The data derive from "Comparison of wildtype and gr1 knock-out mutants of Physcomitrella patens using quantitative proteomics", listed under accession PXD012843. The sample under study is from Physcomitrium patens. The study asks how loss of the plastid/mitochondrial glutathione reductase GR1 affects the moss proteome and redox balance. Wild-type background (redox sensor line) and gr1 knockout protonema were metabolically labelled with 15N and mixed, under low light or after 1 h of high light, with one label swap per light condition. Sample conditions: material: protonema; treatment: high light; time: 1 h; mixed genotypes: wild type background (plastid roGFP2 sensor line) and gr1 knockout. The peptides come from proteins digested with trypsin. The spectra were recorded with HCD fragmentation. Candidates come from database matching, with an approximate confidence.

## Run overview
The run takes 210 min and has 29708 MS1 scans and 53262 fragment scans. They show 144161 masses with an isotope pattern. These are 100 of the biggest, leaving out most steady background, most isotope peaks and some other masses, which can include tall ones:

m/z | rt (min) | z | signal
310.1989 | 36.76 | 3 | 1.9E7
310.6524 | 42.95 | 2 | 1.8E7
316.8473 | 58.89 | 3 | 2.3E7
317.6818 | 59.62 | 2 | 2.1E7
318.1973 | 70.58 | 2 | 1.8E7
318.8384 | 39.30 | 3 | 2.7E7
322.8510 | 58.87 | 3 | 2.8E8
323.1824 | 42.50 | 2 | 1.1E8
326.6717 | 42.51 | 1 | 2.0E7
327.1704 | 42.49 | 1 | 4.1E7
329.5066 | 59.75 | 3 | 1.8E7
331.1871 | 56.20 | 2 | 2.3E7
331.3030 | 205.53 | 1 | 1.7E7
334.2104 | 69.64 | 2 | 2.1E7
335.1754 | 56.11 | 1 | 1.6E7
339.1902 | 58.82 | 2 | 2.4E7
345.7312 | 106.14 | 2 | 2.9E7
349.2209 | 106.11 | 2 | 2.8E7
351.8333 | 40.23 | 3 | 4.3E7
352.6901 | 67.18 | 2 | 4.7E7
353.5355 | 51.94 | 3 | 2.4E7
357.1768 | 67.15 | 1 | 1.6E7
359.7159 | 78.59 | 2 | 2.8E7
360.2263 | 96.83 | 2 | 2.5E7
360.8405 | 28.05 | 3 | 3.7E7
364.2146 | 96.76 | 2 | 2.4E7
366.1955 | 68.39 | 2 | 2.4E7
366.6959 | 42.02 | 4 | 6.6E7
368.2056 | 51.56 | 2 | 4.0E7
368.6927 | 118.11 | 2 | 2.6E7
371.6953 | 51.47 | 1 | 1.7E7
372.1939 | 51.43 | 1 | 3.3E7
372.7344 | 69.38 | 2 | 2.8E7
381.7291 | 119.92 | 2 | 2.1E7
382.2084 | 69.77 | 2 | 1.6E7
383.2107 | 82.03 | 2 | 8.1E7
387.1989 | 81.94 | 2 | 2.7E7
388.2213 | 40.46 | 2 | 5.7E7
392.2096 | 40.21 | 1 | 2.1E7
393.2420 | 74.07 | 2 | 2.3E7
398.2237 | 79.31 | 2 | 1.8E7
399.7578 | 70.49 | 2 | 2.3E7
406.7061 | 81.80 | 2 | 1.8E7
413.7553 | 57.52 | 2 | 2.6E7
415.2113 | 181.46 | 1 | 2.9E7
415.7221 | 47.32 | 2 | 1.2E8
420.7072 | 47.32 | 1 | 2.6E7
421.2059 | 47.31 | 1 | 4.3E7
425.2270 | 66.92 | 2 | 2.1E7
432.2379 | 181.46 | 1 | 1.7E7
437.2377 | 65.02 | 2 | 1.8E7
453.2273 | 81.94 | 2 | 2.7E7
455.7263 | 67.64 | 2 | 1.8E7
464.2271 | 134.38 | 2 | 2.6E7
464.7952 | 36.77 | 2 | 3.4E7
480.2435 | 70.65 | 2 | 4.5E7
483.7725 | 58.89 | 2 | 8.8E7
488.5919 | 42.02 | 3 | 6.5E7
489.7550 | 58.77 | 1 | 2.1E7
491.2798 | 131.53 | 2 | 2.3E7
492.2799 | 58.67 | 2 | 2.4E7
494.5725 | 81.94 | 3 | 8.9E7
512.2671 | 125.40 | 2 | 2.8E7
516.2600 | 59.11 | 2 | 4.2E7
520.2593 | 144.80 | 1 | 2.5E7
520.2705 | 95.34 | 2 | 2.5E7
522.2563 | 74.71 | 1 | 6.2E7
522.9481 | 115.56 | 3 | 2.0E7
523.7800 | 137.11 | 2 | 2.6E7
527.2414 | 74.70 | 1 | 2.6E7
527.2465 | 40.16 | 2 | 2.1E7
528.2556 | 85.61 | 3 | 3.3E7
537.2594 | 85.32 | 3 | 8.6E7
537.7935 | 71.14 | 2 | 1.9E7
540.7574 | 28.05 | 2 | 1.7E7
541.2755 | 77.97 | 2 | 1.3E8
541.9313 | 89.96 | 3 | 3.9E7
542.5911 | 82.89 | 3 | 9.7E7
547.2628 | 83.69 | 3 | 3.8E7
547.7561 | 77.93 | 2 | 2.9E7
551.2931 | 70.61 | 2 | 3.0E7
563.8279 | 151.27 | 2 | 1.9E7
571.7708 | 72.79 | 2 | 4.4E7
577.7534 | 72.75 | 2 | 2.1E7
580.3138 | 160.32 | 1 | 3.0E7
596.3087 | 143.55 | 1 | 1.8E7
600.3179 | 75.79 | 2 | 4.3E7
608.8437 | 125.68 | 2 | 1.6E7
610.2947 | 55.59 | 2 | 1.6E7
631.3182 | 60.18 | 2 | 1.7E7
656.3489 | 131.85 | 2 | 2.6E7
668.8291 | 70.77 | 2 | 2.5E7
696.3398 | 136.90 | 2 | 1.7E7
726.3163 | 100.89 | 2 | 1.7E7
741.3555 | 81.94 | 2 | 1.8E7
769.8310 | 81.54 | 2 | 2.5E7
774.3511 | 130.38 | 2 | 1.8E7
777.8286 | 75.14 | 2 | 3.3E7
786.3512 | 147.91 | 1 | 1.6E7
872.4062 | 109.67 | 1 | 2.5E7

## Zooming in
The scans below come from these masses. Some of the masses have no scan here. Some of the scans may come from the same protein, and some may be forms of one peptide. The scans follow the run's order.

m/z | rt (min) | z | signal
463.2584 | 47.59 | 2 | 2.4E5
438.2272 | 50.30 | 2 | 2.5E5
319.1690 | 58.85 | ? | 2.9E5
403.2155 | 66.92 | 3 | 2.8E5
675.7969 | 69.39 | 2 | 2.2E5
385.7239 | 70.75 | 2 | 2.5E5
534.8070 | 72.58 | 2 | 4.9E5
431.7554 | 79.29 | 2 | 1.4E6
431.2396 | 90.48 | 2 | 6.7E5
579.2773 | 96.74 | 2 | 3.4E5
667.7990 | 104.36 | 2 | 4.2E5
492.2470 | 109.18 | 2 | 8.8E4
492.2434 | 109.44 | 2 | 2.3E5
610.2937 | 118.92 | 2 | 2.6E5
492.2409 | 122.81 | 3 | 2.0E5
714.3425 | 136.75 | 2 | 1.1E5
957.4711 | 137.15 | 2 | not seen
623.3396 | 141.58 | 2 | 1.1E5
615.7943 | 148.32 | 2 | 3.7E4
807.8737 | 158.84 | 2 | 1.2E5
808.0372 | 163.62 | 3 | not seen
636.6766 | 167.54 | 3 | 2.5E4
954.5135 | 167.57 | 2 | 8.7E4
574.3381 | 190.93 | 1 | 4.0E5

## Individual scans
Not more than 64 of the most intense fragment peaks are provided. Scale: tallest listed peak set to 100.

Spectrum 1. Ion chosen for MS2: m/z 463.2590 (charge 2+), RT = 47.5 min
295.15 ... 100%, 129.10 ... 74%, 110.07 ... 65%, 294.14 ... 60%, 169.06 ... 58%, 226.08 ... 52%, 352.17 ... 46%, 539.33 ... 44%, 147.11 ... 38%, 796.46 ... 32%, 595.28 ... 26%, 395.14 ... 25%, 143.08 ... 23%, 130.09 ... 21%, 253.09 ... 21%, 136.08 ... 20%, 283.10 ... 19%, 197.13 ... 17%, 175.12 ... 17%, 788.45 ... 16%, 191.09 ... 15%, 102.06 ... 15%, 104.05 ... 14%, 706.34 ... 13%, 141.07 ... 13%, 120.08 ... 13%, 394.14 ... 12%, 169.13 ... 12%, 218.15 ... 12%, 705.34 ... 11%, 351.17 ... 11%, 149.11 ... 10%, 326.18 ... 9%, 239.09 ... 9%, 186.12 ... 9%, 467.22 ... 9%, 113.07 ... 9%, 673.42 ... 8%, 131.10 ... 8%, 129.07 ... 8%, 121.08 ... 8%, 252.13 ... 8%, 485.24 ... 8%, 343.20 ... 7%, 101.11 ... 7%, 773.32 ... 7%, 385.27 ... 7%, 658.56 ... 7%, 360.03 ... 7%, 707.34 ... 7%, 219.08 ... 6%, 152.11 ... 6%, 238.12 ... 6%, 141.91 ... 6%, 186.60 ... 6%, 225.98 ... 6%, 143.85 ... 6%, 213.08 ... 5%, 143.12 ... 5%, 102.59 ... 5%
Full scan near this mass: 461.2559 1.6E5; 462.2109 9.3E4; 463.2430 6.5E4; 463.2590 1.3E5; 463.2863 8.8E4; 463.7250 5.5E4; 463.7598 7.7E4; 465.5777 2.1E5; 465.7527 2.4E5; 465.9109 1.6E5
Plausible peptides:
  HDITGALAK, 90%
Source protein: Uncharacterized protein (LOC112282903, A0A2K1L9A1)
Peak annotations: {"147.11": "y1", "218.15": "y2", "673.42": "y7", "788.45": "y8", "253.09": "b2", "467.22": "b4", "595.28": "b6", "129.10": "y1-18", "130.09": "y1-17", "101.11": "imm(K)", "110.07": "imm(H)"}

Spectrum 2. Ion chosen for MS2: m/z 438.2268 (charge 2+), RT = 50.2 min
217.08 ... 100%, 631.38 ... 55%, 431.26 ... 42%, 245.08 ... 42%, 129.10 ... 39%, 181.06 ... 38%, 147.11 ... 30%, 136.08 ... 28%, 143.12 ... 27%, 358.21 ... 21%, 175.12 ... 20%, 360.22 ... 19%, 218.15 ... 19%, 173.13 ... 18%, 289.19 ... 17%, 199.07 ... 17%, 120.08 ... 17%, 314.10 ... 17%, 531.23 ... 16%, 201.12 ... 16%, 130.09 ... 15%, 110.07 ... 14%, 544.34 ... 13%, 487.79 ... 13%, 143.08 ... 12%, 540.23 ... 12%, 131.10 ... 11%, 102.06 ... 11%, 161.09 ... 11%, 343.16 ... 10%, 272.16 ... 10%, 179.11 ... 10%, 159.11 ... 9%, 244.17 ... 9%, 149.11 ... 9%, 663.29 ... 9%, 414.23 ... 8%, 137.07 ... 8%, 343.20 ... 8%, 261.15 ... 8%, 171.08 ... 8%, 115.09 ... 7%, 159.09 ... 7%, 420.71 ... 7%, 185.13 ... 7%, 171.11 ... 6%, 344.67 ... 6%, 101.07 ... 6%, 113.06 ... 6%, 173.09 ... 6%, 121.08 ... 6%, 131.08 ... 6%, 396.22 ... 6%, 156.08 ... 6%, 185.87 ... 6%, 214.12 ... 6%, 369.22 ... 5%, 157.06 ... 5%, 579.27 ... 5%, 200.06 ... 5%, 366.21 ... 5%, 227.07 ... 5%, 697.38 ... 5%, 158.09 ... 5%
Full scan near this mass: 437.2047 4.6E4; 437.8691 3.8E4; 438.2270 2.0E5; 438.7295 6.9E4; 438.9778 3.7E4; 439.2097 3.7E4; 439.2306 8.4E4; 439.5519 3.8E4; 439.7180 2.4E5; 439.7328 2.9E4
Plausible peptides:
  DESLAAAAK, 99%
Source protein: glutamate synthase (ferredoxin) (LOC112286024, A0A7I4EPB0)
Peak annotations: {"147.11": "y1", "218.15": "y2", "289.19": "y3", "360.22": "y4", "431.26": "y5", "544.34": "y6", "631.38": "y7", "245.08": "b2", "129.10": "y1-18", "130.09": "y1-17", "201.12": "y2-17", "272.16": "y3-17", "343.20": "y4-17", "227.07": "b2-18", "314.10": "b3-18", "217.08": "a2", "115.09": "AA-28 internal", "143.08": "AA internal", "185.13": "LA internal", "214.12": "AAA internal", "102.06": "imm(E)"}

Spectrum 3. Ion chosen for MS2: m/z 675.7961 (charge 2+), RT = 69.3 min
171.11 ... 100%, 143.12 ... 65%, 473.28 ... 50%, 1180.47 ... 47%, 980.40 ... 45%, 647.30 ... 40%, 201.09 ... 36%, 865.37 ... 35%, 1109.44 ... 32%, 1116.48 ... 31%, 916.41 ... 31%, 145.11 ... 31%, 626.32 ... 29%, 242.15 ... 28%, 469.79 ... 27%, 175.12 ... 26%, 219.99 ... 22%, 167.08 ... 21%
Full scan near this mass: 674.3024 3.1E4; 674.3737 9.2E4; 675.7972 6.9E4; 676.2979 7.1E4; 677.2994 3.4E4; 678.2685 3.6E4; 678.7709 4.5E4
Plausible peptides:
  VAAEDAM(ox)DDIER, 99%
Source protein: glutamate synthase (ferredoxin) (LOC112286024, A0A7I4EPB0)
Peak annotations: {"175.12": "y1", "647.30": "y5", "865.37": "y7", "980.40": "y8", "1109.44": "y9", "1180.47": "y10", "171.11": "b2", "242.15": "b3", "1116.48": "y10-64", "143.12": "a2", "201.09": "AE internal"}

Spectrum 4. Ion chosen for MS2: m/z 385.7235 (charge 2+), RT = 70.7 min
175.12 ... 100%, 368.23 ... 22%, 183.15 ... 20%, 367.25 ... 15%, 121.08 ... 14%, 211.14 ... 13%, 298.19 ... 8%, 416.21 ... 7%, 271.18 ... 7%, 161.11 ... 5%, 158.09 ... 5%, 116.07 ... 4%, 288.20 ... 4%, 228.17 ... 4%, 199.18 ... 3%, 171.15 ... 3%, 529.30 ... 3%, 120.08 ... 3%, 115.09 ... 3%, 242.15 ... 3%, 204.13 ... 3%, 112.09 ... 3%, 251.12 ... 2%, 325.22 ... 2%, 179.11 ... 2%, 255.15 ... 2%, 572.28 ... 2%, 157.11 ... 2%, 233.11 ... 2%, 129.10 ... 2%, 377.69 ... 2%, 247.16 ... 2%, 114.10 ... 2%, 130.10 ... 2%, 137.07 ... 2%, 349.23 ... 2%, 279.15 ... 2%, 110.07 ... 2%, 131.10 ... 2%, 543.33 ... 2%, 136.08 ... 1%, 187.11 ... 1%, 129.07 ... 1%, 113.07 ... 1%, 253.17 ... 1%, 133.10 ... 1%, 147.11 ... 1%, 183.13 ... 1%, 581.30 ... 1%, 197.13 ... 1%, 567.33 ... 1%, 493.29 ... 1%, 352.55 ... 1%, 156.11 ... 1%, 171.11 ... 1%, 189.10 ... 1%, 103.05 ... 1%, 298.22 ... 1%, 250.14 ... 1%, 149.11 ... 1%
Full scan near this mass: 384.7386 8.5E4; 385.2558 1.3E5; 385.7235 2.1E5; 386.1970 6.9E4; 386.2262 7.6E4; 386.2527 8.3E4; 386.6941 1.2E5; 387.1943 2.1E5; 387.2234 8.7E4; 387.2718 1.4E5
Plausible peptides:
  AGILPDGK, 70%
  none of these, 30%
Source protein: Uncharacterized protein (LOC112282903, A0A2K1L9A1), if the peptide is right
Peak annotations: {"147.11": "y1", "204.13": "y2", "416.21": "y4", "529.30": "y5", "129.07": "b2", "242.15": "b3", "129.10": "y1-18", "187.11": "y2-17"}

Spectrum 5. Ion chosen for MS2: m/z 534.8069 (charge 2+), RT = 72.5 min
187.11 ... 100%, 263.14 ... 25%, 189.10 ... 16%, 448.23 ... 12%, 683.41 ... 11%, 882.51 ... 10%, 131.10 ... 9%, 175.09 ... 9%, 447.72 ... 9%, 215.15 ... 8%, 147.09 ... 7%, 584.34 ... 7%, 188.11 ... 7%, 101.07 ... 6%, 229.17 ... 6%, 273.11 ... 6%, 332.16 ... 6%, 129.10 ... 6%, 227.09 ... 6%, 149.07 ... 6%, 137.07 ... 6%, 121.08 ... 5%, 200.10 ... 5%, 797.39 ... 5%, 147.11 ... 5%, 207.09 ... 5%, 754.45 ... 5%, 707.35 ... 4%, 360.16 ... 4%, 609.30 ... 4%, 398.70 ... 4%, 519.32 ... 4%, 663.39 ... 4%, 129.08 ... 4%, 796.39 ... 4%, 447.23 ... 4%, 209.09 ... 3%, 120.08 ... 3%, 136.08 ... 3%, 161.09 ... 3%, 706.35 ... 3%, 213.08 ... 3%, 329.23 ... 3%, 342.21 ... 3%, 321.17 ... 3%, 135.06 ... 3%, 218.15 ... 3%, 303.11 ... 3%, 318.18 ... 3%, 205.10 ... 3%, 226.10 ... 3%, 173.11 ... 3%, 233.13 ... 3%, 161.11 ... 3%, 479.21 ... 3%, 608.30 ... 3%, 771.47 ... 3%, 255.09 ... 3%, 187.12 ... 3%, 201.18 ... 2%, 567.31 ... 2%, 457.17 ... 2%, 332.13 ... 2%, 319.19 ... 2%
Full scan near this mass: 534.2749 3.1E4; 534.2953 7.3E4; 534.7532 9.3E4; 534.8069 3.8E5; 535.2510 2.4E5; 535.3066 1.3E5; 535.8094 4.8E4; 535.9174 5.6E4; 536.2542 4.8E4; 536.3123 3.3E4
Plausible peptides:
  KVENLVAQPA, 90%
Source protein: glutamate synthase (ferredoxin) (LOC112286024, A0A7I4EPB0)
Peak annotations: {"187.11": "y2", "584.34": "b5", "683.41": "b6", "342.21": "b6^2", "754.45": "b7", "882.51": "b8", "567.31": "b5-17", "101.07": "imm(Q)", "188.11": "y2 13C"}

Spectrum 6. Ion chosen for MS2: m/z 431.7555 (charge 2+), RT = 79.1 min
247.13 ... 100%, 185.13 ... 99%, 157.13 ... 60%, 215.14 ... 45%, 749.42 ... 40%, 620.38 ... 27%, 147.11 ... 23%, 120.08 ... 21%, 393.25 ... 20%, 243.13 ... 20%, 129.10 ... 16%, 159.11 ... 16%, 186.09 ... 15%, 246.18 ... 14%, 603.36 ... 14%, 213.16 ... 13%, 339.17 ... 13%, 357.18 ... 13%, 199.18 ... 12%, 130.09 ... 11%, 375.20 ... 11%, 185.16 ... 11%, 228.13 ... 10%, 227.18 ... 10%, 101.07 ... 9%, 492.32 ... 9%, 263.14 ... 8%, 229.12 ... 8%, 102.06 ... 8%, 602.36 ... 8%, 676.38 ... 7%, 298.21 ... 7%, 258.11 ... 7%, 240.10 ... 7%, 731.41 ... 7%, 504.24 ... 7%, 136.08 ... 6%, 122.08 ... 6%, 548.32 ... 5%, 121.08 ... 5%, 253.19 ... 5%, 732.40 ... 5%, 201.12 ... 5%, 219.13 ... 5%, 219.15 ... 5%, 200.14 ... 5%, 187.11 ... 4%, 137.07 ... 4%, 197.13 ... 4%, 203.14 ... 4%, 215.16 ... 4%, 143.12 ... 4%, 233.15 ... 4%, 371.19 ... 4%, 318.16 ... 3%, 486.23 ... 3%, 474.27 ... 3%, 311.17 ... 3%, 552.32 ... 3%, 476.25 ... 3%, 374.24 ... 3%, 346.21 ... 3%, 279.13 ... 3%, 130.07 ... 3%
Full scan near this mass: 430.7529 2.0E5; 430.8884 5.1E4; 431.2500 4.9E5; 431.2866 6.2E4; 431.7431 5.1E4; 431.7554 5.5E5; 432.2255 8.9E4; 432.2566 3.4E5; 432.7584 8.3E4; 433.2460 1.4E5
Plausible peptides:
  IEQVFVK, 99%
Source protein: glutamate synthase (ferredoxin) (LOC112286024, A0A7I4EPB0)
Peak annotations: {"147.11": "y1", "246.18": "y2", "393.25": "y3", "492.32": "y4", "620.38": "y5", "749.42": "y6", "243.13": "b2", "371.19": "b3", "129.10": "y1-18", "130.09": "y1-17", "603.36": "y5-17", "731.41": "y6-18", "732.40": "y6-17", "215.14": "a2", "339.17": "EQV-18 internal", "346.21": "VFV internal", "357.18": "EQV internal", "375.20": "QVF internal", "474.27": "QVFV internal", "504.24": "EQVF internal", "101.07": "imm(Q)", "102.06": "imm(E)", "120.08": "imm(F)"}

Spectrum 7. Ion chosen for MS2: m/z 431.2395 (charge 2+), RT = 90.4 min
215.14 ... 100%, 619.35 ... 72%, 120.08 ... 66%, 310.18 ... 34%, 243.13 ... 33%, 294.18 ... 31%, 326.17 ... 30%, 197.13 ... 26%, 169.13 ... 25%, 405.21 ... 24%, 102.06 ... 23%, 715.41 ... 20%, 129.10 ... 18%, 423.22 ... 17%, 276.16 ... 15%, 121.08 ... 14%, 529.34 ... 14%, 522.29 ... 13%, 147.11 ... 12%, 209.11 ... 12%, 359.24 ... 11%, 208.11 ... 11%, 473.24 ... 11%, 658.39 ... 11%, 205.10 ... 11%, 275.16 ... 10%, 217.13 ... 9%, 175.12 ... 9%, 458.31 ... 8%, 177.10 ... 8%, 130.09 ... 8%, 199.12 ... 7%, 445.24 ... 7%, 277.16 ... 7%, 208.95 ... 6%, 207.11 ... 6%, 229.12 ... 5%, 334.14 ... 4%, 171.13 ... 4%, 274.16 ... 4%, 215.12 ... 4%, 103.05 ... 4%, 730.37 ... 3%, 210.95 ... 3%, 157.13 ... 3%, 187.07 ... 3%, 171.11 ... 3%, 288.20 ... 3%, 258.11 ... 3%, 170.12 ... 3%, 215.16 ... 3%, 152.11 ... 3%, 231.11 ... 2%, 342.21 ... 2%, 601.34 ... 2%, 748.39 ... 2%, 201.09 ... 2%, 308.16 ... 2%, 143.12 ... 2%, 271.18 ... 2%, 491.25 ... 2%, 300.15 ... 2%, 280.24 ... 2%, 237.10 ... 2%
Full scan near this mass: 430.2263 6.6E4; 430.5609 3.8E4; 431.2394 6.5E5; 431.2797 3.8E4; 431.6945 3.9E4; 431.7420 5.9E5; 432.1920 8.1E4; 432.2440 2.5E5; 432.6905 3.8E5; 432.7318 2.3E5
Plausible peptides:
  LEPVEFK, 99%
Source protein: glutamate synthase (ferredoxin) (LOC112286024, A0A7I4EPB0)
Peak annotations: {"147.11": "y1", "294.18": "y2", "423.22": "y3", "522.29": "y4", "619.35": "y5", "310.18": "y5^2", "748.39": "y6", "243.13": "b2", "129.10": "y1-18", "130.09": "y1-17", "277.16": "y2-17", "405.21": "y3-18", "601.34": "y5-18", "730.37": "y6-18", "215.14": "a2", "169.13": "PV-28 internal", "197.13": "PV internal", "229.12": "VE internal", "308.16": "EPV-18 internal", "326.17": "EPV internal", "473.24": "PVEF internal", "102.06": "imm(E)", "120.08": "imm(F)"}

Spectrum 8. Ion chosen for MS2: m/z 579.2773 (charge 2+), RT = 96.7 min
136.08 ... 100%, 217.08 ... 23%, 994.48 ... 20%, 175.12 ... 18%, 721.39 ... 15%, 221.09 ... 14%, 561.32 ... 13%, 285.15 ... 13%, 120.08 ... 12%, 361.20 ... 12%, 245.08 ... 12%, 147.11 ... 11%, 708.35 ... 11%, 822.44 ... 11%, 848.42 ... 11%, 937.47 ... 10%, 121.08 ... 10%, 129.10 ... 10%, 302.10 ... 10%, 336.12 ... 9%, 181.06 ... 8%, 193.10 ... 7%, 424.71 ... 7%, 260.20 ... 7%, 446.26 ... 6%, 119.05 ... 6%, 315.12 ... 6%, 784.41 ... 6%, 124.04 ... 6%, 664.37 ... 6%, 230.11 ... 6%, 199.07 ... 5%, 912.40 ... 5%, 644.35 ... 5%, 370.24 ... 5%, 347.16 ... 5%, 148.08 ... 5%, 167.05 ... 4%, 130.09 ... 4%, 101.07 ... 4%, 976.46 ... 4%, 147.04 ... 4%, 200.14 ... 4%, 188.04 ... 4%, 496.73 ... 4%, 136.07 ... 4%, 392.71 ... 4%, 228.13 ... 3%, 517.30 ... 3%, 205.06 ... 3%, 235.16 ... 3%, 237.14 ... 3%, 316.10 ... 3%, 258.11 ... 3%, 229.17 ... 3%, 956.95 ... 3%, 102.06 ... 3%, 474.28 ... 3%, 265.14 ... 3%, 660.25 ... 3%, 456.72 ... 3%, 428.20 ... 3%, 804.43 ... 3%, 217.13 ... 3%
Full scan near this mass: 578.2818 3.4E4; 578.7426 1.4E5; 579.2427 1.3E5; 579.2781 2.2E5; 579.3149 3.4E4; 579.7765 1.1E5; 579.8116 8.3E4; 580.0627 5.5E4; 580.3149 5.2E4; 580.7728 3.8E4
Plausible peptides:
  YGDTGFAGEIK, 99%
Source protein: glutamate synthase (ferredoxin) (LOC112286024, A0A7I4EPB0)
Peak annotations: {"147.11": "y1", "260.20": "y2", "446.26": "y4", "517.30": "y5", "664.37": "y6", "721.39": "y7", "361.20": "y7^2", "994.48": "y10", "221.09": "b2", "336.12": "b3", "129.10": "y1-18", "130.09": "y1-17", "804.43": "y8-18", "976.46": "y10-18", "193.10": "a2", "199.07": "DT-18 internal", "217.08": "DT internal", "258.11": "AGE internal", "102.06": "imm(E)", "120.08": "imm(F)", "136.08": "imm(Y)"}

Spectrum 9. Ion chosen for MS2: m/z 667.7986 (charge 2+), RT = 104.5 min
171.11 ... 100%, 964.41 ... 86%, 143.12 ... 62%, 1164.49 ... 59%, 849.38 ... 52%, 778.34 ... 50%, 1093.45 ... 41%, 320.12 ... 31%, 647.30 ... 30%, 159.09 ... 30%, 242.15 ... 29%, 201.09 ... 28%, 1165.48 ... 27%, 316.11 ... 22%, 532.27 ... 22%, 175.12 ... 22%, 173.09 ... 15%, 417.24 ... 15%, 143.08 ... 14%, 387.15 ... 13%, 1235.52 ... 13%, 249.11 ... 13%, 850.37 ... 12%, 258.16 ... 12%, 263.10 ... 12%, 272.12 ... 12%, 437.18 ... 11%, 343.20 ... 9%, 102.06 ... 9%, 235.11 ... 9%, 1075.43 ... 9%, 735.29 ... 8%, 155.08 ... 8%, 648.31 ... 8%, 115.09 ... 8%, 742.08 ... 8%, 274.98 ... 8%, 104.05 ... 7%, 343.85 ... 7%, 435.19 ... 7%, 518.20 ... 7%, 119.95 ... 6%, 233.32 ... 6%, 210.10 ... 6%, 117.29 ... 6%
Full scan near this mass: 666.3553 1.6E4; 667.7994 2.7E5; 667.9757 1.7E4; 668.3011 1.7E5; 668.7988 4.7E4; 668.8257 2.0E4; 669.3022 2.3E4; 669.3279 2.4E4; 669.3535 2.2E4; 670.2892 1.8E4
Compared with scan 3, the neutral mass is about 16.00 Da lighter. Recurring here: scan 3's b2, b3, y1 and y5. Shifted by that mass: scan 3's y7 to 849.38, y8 to 964.41, y9 to 1093.45, y10 to 1164.49.
Plausible peptides:
  VAAEDAMDDIER, 99%
Source protein: glutamate synthase (ferredoxin) (LOC112286024, A0A7I4EPB0)
Peak annotations: {"175.12": "y1", "417.24": "y3", "532.27": "y4", "647.30": "y5", "778.34": "y6", "849.38": "y7", "964.41": "y8", "1093.45": "y9", "1164.49": "y10", "1235.52": "y11", "171.11": "b2", "242.15": "b3", "1075.43": "y9-18", "143.12": "a2", "115.09": "AA-28 internal", "143.08": "AA internal", "173.09": "AE-28 internal", "201.09": "AE internal", "272.12": "AAE internal", "316.11": "AED internal", "387.15": "AAED internal", "102.06": "imm(E)", "104.05": "imm(M)"}

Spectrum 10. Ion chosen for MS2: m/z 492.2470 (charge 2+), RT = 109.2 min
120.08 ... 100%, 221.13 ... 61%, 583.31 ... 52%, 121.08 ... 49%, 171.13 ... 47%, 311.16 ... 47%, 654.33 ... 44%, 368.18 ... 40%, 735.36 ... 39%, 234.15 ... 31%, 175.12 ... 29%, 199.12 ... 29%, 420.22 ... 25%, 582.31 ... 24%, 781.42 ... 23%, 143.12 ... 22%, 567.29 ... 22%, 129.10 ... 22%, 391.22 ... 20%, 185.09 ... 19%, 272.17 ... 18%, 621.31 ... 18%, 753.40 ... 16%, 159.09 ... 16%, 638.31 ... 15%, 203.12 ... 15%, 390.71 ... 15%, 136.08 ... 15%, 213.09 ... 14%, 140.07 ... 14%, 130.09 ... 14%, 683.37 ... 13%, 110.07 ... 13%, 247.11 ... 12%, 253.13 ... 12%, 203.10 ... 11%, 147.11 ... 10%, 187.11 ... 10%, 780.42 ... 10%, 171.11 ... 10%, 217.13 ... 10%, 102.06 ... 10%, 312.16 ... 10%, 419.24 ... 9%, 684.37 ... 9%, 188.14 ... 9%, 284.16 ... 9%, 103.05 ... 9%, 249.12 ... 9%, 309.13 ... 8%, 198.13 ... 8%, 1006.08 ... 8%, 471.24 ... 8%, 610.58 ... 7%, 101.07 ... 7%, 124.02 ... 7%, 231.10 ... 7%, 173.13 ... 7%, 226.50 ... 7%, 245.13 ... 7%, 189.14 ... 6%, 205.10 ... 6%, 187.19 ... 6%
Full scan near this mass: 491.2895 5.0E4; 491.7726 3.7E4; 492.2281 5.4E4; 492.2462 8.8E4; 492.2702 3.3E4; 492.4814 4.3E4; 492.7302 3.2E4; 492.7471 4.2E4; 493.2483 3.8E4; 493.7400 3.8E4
Plausible peptides:
  ETVSFWSK, 98%
Source protein: glutamate synthase (ferredoxin) (LOC112286024, A0A7I4EPB0)
Peak annotations: {"147.11": "y1", "234.15": "y2", "420.22": "y3", "567.29": "y4", "654.33": "y5", "753.40": "y6", "231.10": "b2", "129.10": "y1-18", "130.09": "y1-17", "213.09": "b2-18", "312.16": "b3-18", "102.06": "a1", "203.10": "a2", "120.08": "imm(F)", "159.09": "imm(W)"}

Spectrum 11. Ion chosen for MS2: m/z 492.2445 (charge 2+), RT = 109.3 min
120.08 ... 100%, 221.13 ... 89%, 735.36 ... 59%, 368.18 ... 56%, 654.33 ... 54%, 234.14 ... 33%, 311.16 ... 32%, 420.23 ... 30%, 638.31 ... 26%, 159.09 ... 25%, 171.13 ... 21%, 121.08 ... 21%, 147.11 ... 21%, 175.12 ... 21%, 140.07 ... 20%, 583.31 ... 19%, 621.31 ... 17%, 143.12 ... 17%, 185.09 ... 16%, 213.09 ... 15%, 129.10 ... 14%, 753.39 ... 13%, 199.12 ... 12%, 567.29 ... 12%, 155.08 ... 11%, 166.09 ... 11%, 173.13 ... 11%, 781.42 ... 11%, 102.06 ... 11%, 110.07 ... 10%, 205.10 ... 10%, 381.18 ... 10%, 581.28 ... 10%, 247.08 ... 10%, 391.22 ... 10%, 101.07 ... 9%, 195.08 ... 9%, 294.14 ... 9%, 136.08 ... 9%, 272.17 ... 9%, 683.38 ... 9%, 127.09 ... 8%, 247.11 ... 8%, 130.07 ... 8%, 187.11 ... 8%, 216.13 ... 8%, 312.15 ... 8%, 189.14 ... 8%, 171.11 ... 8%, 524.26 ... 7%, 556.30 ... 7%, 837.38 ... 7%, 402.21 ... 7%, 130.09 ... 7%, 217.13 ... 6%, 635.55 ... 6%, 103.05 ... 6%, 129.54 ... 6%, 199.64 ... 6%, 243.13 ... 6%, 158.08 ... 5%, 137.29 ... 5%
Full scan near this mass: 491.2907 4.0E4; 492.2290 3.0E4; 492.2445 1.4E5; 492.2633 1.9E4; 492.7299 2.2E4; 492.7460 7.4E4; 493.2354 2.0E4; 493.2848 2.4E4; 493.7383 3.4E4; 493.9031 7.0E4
The same precursor as scan 10 and at about the same time. The peaks in common include scan 10's y1, y2, y3, y4, y5 and y6.
Plausible peptides:
  ETVSFWSK, 98%
Source protein: glutamate synthase (ferredoxin) (LOC112286024, A0A7I4EPB0)
Peak annotations: {"147.11": "y1", "234.14": "y2", "420.23": "y3", "567.29": "y4", "654.33": "y5", "753.39": "y6", "837.38": "b7", "129.10": "y1-18", "130.09": "y1-17", "216.13": "y2-18", "402.21": "y3-18", "213.09": "b2-18", "312.15": "b3-18", "102.06": "a1", "120.08": "imm(F)", "159.09": "imm(W)"}

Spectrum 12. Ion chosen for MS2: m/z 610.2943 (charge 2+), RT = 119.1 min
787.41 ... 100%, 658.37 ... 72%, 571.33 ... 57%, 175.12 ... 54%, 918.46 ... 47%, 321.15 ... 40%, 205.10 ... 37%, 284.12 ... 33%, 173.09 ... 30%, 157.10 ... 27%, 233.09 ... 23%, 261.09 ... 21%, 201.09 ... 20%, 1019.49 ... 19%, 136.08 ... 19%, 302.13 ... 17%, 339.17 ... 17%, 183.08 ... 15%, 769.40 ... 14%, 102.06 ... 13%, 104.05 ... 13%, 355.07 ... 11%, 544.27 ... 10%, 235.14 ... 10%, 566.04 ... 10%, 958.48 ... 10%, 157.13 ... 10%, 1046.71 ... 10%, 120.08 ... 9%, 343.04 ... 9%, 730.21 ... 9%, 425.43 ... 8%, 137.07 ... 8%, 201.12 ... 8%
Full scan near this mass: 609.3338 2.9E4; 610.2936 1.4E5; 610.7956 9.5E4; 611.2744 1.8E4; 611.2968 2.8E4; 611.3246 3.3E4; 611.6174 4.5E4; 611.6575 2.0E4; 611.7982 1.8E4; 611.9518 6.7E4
Plausible peptides:
  EATMESPIWR, 99%
Source protein: glutamate synthase (ferredoxin) (LOC112286024, A0A7I4EPB0)
Peak annotations: {"175.12": "y1", "571.33": "y4", "658.37": "y5", "787.41": "y6", "918.46": "y7", "1019.49": "y8", "201.09": "b2", "302.13": "b3", "769.40": "y6-18", "183.08": "b2-18", "284.12": "b3-18", "102.06": "a1", "173.09": "a2", "205.10": "TM-28 internal", "233.09": "TM internal", "261.09": "ME internal", "104.05": "imm(M)"}

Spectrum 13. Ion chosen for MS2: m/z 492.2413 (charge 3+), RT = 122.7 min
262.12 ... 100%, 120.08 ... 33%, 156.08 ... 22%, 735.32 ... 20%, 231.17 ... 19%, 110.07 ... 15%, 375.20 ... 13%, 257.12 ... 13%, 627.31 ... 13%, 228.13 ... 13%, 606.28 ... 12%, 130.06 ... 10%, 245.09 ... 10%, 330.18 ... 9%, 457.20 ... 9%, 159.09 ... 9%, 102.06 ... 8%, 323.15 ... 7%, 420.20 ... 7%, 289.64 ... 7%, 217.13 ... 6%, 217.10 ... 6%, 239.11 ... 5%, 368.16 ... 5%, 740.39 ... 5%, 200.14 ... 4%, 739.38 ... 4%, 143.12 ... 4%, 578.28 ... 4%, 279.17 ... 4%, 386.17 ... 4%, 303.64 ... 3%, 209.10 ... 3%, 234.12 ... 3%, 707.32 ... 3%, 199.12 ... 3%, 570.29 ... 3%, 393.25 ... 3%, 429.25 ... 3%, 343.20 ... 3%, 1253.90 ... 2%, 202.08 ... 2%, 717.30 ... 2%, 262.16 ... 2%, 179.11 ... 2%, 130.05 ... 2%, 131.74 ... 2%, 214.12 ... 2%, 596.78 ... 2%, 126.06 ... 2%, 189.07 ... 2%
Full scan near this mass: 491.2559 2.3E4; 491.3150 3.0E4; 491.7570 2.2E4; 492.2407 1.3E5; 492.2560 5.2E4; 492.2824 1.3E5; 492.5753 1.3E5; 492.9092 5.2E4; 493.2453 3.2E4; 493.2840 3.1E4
Plausible peptides:
  HAGGPWELGLAETH, 99%
Source protein: glutamate synthase (ferredoxin) (LOC112286024, A0A7I4EPB0)
Peak annotations: {"156.08": "y1", "257.12": "y2", "386.17": "y3", "457.20": "y4", "570.29": "y5", "627.31": "y6", "740.39": "y7", "209.10": "b2", "323.15": "b4", "420.20": "b5", "606.28": "b6", "303.64": "b6^2", "735.32": "b7", "368.16": "b7^2", "239.11": "y2-18", "717.30": "b7-18", "578.28": "a6", "707.32": "a7", "102.06": "imm(E)", "110.07": "imm(H)", "159.09": "imm(W)"}

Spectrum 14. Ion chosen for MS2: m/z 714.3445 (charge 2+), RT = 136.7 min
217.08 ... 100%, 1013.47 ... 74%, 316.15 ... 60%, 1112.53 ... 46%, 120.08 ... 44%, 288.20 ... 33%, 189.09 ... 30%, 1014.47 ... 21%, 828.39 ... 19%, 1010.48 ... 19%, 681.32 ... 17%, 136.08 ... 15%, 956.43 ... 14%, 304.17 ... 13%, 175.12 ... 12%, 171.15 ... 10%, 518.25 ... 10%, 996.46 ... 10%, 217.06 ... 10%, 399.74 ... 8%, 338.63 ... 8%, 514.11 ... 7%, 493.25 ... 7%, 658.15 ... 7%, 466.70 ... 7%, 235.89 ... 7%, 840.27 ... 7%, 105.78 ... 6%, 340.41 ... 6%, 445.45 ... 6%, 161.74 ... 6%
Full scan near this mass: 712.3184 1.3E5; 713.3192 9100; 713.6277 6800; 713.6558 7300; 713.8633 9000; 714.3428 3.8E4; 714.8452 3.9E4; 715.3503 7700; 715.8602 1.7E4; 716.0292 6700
Plausible peptides:
  SEVVGQFYDDLR, 99%
Source protein: glutamate synthase (ferredoxin) (LOC112286024, A0A7I4EPB0)
Peak annotations: {"175.12": "y1", "288.20": "y2", "518.25": "y4", "681.32": "y5", "828.39": "y6", "1013.47": "y8", "1112.53": "y9", "217.08": "b2", "316.15": "b3", "189.09": "a2", "120.08": "imm(F)", "136.08": "imm(Y)"}

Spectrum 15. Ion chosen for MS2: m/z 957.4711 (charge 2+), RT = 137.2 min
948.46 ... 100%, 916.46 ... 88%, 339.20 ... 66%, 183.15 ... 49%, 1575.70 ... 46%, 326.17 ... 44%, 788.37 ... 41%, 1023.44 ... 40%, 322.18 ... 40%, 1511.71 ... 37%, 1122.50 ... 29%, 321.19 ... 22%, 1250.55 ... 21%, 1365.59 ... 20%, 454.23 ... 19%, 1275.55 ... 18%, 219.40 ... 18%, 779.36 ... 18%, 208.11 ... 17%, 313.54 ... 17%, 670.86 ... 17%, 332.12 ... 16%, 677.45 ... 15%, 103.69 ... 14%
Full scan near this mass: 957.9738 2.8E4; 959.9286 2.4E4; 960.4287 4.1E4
Plausible peptides:
  QPIPIDQVEDASGIM(ox)ER, 90%
Source protein: glutamate synthase (ferredoxin) (LOC112286024, A0A7I4EPB0)
Peak annotations: {"779.36": "y7", "1023.44": "y9", "1122.50": "y10", "1250.55": "y11", "1365.59": "y12", "1575.70": "y14", "788.37": "y14^2", "339.20": "b3", "208.11": "b2-18", "321.19": "b3-18", "322.18": "b3-17", "948.46": "precursor-18^2", "326.17": "PID internal"}

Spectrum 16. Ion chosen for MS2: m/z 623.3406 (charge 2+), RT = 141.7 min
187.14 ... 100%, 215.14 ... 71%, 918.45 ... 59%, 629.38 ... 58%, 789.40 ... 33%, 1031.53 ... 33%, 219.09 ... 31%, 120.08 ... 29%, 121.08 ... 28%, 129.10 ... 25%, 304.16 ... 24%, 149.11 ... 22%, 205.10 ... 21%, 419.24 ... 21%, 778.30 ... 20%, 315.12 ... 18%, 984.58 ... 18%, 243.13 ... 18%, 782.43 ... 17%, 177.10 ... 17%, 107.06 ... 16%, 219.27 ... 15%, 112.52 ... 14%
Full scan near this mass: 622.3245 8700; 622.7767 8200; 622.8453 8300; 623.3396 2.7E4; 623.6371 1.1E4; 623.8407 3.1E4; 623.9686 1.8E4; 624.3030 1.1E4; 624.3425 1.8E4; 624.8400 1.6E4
Plausible peptides:
  TLIEC(cam)PIFPR, 99%
Source protein: Uncharacterized protein (LOC112282903, A0A2K1L9A1)
Peak annotations: {"419.24": "y3", "629.38": "y5", "789.40": "y6", "918.45": "y7", "1031.53": "y8", "215.14": "b2", "187.14": "a2", "243.13": "IE internal", "120.08": "imm(F)"}

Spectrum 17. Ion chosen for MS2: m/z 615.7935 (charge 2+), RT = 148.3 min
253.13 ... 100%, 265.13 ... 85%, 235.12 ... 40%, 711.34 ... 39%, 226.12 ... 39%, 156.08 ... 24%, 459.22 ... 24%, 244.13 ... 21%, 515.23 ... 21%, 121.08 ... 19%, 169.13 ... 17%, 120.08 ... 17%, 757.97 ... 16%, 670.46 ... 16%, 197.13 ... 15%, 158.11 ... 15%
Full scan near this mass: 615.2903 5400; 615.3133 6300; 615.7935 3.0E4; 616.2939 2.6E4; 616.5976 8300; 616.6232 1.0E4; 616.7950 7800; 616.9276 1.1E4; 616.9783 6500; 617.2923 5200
Plausible peptides:
  GSVEFPVFDPH, 99%
Source protein: Uncharacterized protein (LOC112282903, A0A2K1L9A1)
Peak annotations: {"156.08": "y1", "253.13": "y2", "515.23": "y4", "711.34": "y6", "244.13": "b3", "235.12": "y2-18", "226.12": "b3-18", "169.13": "PV-28 internal", "197.13": "PV internal", "459.22": "PVFD internal", "120.08": "imm(F)"}

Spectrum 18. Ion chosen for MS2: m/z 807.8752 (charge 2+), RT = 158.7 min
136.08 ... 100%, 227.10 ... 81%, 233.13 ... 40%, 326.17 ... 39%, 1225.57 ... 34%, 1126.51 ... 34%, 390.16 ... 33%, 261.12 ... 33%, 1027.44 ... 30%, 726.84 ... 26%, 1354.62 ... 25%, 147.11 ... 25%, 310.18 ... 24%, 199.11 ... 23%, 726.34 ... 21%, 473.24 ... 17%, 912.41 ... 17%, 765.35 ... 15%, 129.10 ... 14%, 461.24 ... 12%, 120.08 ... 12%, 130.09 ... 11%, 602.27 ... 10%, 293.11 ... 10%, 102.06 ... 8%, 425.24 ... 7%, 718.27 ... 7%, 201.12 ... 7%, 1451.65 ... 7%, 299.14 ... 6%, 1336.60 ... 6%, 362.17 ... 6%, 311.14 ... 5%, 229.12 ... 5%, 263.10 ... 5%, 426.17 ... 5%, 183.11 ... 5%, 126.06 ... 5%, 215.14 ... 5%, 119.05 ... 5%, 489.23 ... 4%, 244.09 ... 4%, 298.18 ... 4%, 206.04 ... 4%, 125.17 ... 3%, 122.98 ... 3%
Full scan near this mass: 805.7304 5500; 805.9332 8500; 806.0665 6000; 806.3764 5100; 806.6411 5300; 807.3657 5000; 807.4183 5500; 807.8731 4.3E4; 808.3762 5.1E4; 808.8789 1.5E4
Plausible peptides:
  YPEVVDFYEYYK, 99%
Source protein: glutamate synthase (ferredoxin) (LOC112286024, A0A7I4EPB0)
Peak annotations: {"147.11": "y1", "310.18": "y2", "473.24": "y3", "602.27": "y4", "765.35": "y5", "912.41": "y6", "1027.44": "y7", "1126.51": "y8", "1225.57": "y9", "1354.62": "y10", "1451.65": "y11", "726.34": "y11^2", "261.12": "b2", "390.16": "b3", "489.23": "b4", "129.10": "y1-18", "130.09": "y1-17", "1336.60": "y10-18", "233.13": "a2", "362.17": "a3", "461.24": "a4", "199.11": "PE-28 internal", "201.12": "EV-28 internal", "227.10": "PE internal", "229.12": "EV internal", "263.10": "DF internal", "293.11": "YE internal", "326.17": "PEV internal", "425.24": "PEVV internal", "426.17": "DFY internal", "102.06": "imm(E)", "120.08": "imm(F)", "136.08": "imm(Y)", "726.84": "y11^2 13C"}

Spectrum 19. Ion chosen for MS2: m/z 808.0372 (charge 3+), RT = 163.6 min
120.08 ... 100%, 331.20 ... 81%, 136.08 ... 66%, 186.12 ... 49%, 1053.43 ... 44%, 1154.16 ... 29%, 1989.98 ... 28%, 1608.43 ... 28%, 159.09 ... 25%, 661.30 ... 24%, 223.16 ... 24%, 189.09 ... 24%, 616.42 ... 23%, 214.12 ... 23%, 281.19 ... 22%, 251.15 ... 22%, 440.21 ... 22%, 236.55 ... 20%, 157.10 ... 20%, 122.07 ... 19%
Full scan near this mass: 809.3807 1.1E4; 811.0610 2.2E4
Plausible peptides:
  NVAAGM(ox)TGGLGYFLDEDDTFPSK isolated at M+1, 60%
  none of these, 40%
Source protein: glutamate synthase (ferredoxin) (LOC112286024, A0A7I4EPB0), if the peptide is right
Peak annotations: {"331.20": "y3", "1053.43": "y9", "214.12": "b2", "661.30": "b7", "157.10": "y3-18^2", "186.12": "a2", "120.08": "imm(F)", "136.08": "imm(Y)"}

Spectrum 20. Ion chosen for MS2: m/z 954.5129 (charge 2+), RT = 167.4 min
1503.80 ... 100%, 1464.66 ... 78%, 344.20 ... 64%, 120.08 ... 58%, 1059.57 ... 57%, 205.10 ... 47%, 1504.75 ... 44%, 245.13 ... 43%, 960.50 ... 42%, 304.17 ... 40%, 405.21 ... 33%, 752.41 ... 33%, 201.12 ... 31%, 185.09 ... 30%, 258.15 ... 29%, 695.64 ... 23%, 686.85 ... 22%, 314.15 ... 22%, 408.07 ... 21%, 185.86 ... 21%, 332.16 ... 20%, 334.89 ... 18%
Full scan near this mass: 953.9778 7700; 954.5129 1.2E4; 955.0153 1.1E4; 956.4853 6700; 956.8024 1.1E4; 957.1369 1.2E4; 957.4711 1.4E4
Plausible peptides:
  FGVTPSFLVNSEQLEIK, 90%
Source protein: glutamate synthase (ferredoxin) (LOC112286024, A0A7I4EPB0)
Peak annotations: {"960.50": "y8", "1059.57": "y9", "1503.80": "y13", "752.41": "y13^2", "205.10": "b2", "304.17": "b3", "405.21": "b4", "185.09": "PS internal", "201.12": "VT internal", "258.15": "GVT internal", "314.15": "PSF-18 internal", "332.16": "PSF internal", "120.08": "imm(F)"}

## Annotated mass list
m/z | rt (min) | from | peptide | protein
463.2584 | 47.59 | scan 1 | HDITGALAK | Uncharacterized protein (A0A2K1L9A1)
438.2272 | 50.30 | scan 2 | DESLAAAAK | glutamate synthase (ferredoxin) (A0A7I4EPB0)
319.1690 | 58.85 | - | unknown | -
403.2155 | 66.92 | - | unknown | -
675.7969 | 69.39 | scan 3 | VAAEDAM(ox)DDIER | glutamate synthase (ferredoxin) (A0A7I4EPB0)
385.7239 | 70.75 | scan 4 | AGILPDGK (uncertain) | Uncharacterized protein (A0A2K1L9A1), if the peptide is right
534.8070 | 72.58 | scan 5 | KVENLVAQPA | glutamate synthase (ferredoxin) (A0A7I4EPB0)
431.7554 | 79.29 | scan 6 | IEQVFVK | glutamate synthase (ferredoxin) (A0A7I4EPB0)
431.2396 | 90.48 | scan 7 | LEPVEFK | glutamate synthase (ferredoxin) (A0A7I4EPB0)
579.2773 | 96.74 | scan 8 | YGDTGFAGEIK | glutamate synthase (ferredoxin) (A0A7I4EPB0)
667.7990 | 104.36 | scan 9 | VAAEDAMDDIER | glutamate synthase (ferredoxin) (A0A7I4EPB0)
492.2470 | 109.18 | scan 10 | ETVSFWSK | glutamate synthase (ferredoxin) (A0A7I4EPB0)
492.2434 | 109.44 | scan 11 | ETVSFWSK | glutamate synthase (ferredoxin) (A0A7I4EPB0)
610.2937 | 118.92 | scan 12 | EATMESPIWR | glutamate synthase (ferredoxin) (A0A7I4EPB0)
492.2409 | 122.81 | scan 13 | HAGGPWELGLAETH | glutamate synthase (ferredoxin) (A0A7I4EPB0)
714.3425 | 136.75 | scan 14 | SEVVGQFYDDLR | glutamate synthase (ferredoxin) (A0A7I4EPB0)
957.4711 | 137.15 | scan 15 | QPIPIDQVEDASGIM(ox)ER | glutamate synthase (ferredoxin) (A0A7I4EPB0)
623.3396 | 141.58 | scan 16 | TLIEC(cam)PIFPR | Uncharacterized protein (A0A2K1L9A1)
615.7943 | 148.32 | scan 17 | GSVEFPVFDPH | Uncharacterized protein (A0A2K1L9A1)
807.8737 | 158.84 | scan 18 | YPEVVDFYEYYK | glutamate synthase (ferredoxin) (A0A7I4EPB0)
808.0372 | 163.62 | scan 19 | NVAAGM(ox)TGGLGYFLDEDDTFPSK isolated at M+1 (uncertain) | glutamate synthase (ferredoxin) (A0A7I4EPB0), if the peptide is right
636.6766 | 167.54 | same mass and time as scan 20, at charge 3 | FGVTPSFLVNSEQLEIK | glutamate synthase (ferredoxin) (A0A7I4EPB0)
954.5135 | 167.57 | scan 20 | FGVTPSFLVNSEQLEIK | glutamate synthase (ferredoxin) (A0A7I4EPB0)
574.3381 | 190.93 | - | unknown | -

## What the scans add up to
- Scans 1, 16 and 17: 3 peptides of Uncharacterized protein (LOC112282903, A0A2K1L9A1). These scans cover residues 213-221, 276-285 and 290-300 of its 318 residues. Scan 4 may belong here too.
- Scans 2, 3, 5, 6, 7, 8, 9, 10, 11, 12, 13, 14, 15, 18 and 20: 13 peptides of glutamate synthase (ferredoxin) (LOC112286024, A0A7I4EPB0). These scans cover residues 191-199, 237-255, 295-306, 358-367, 423-434, 540-546, 878-885, 958-974, 1054-1070, 1179-1192, 1396-1406 and 1617-1626 of its 1648 residues. Scan 19 may belong here too.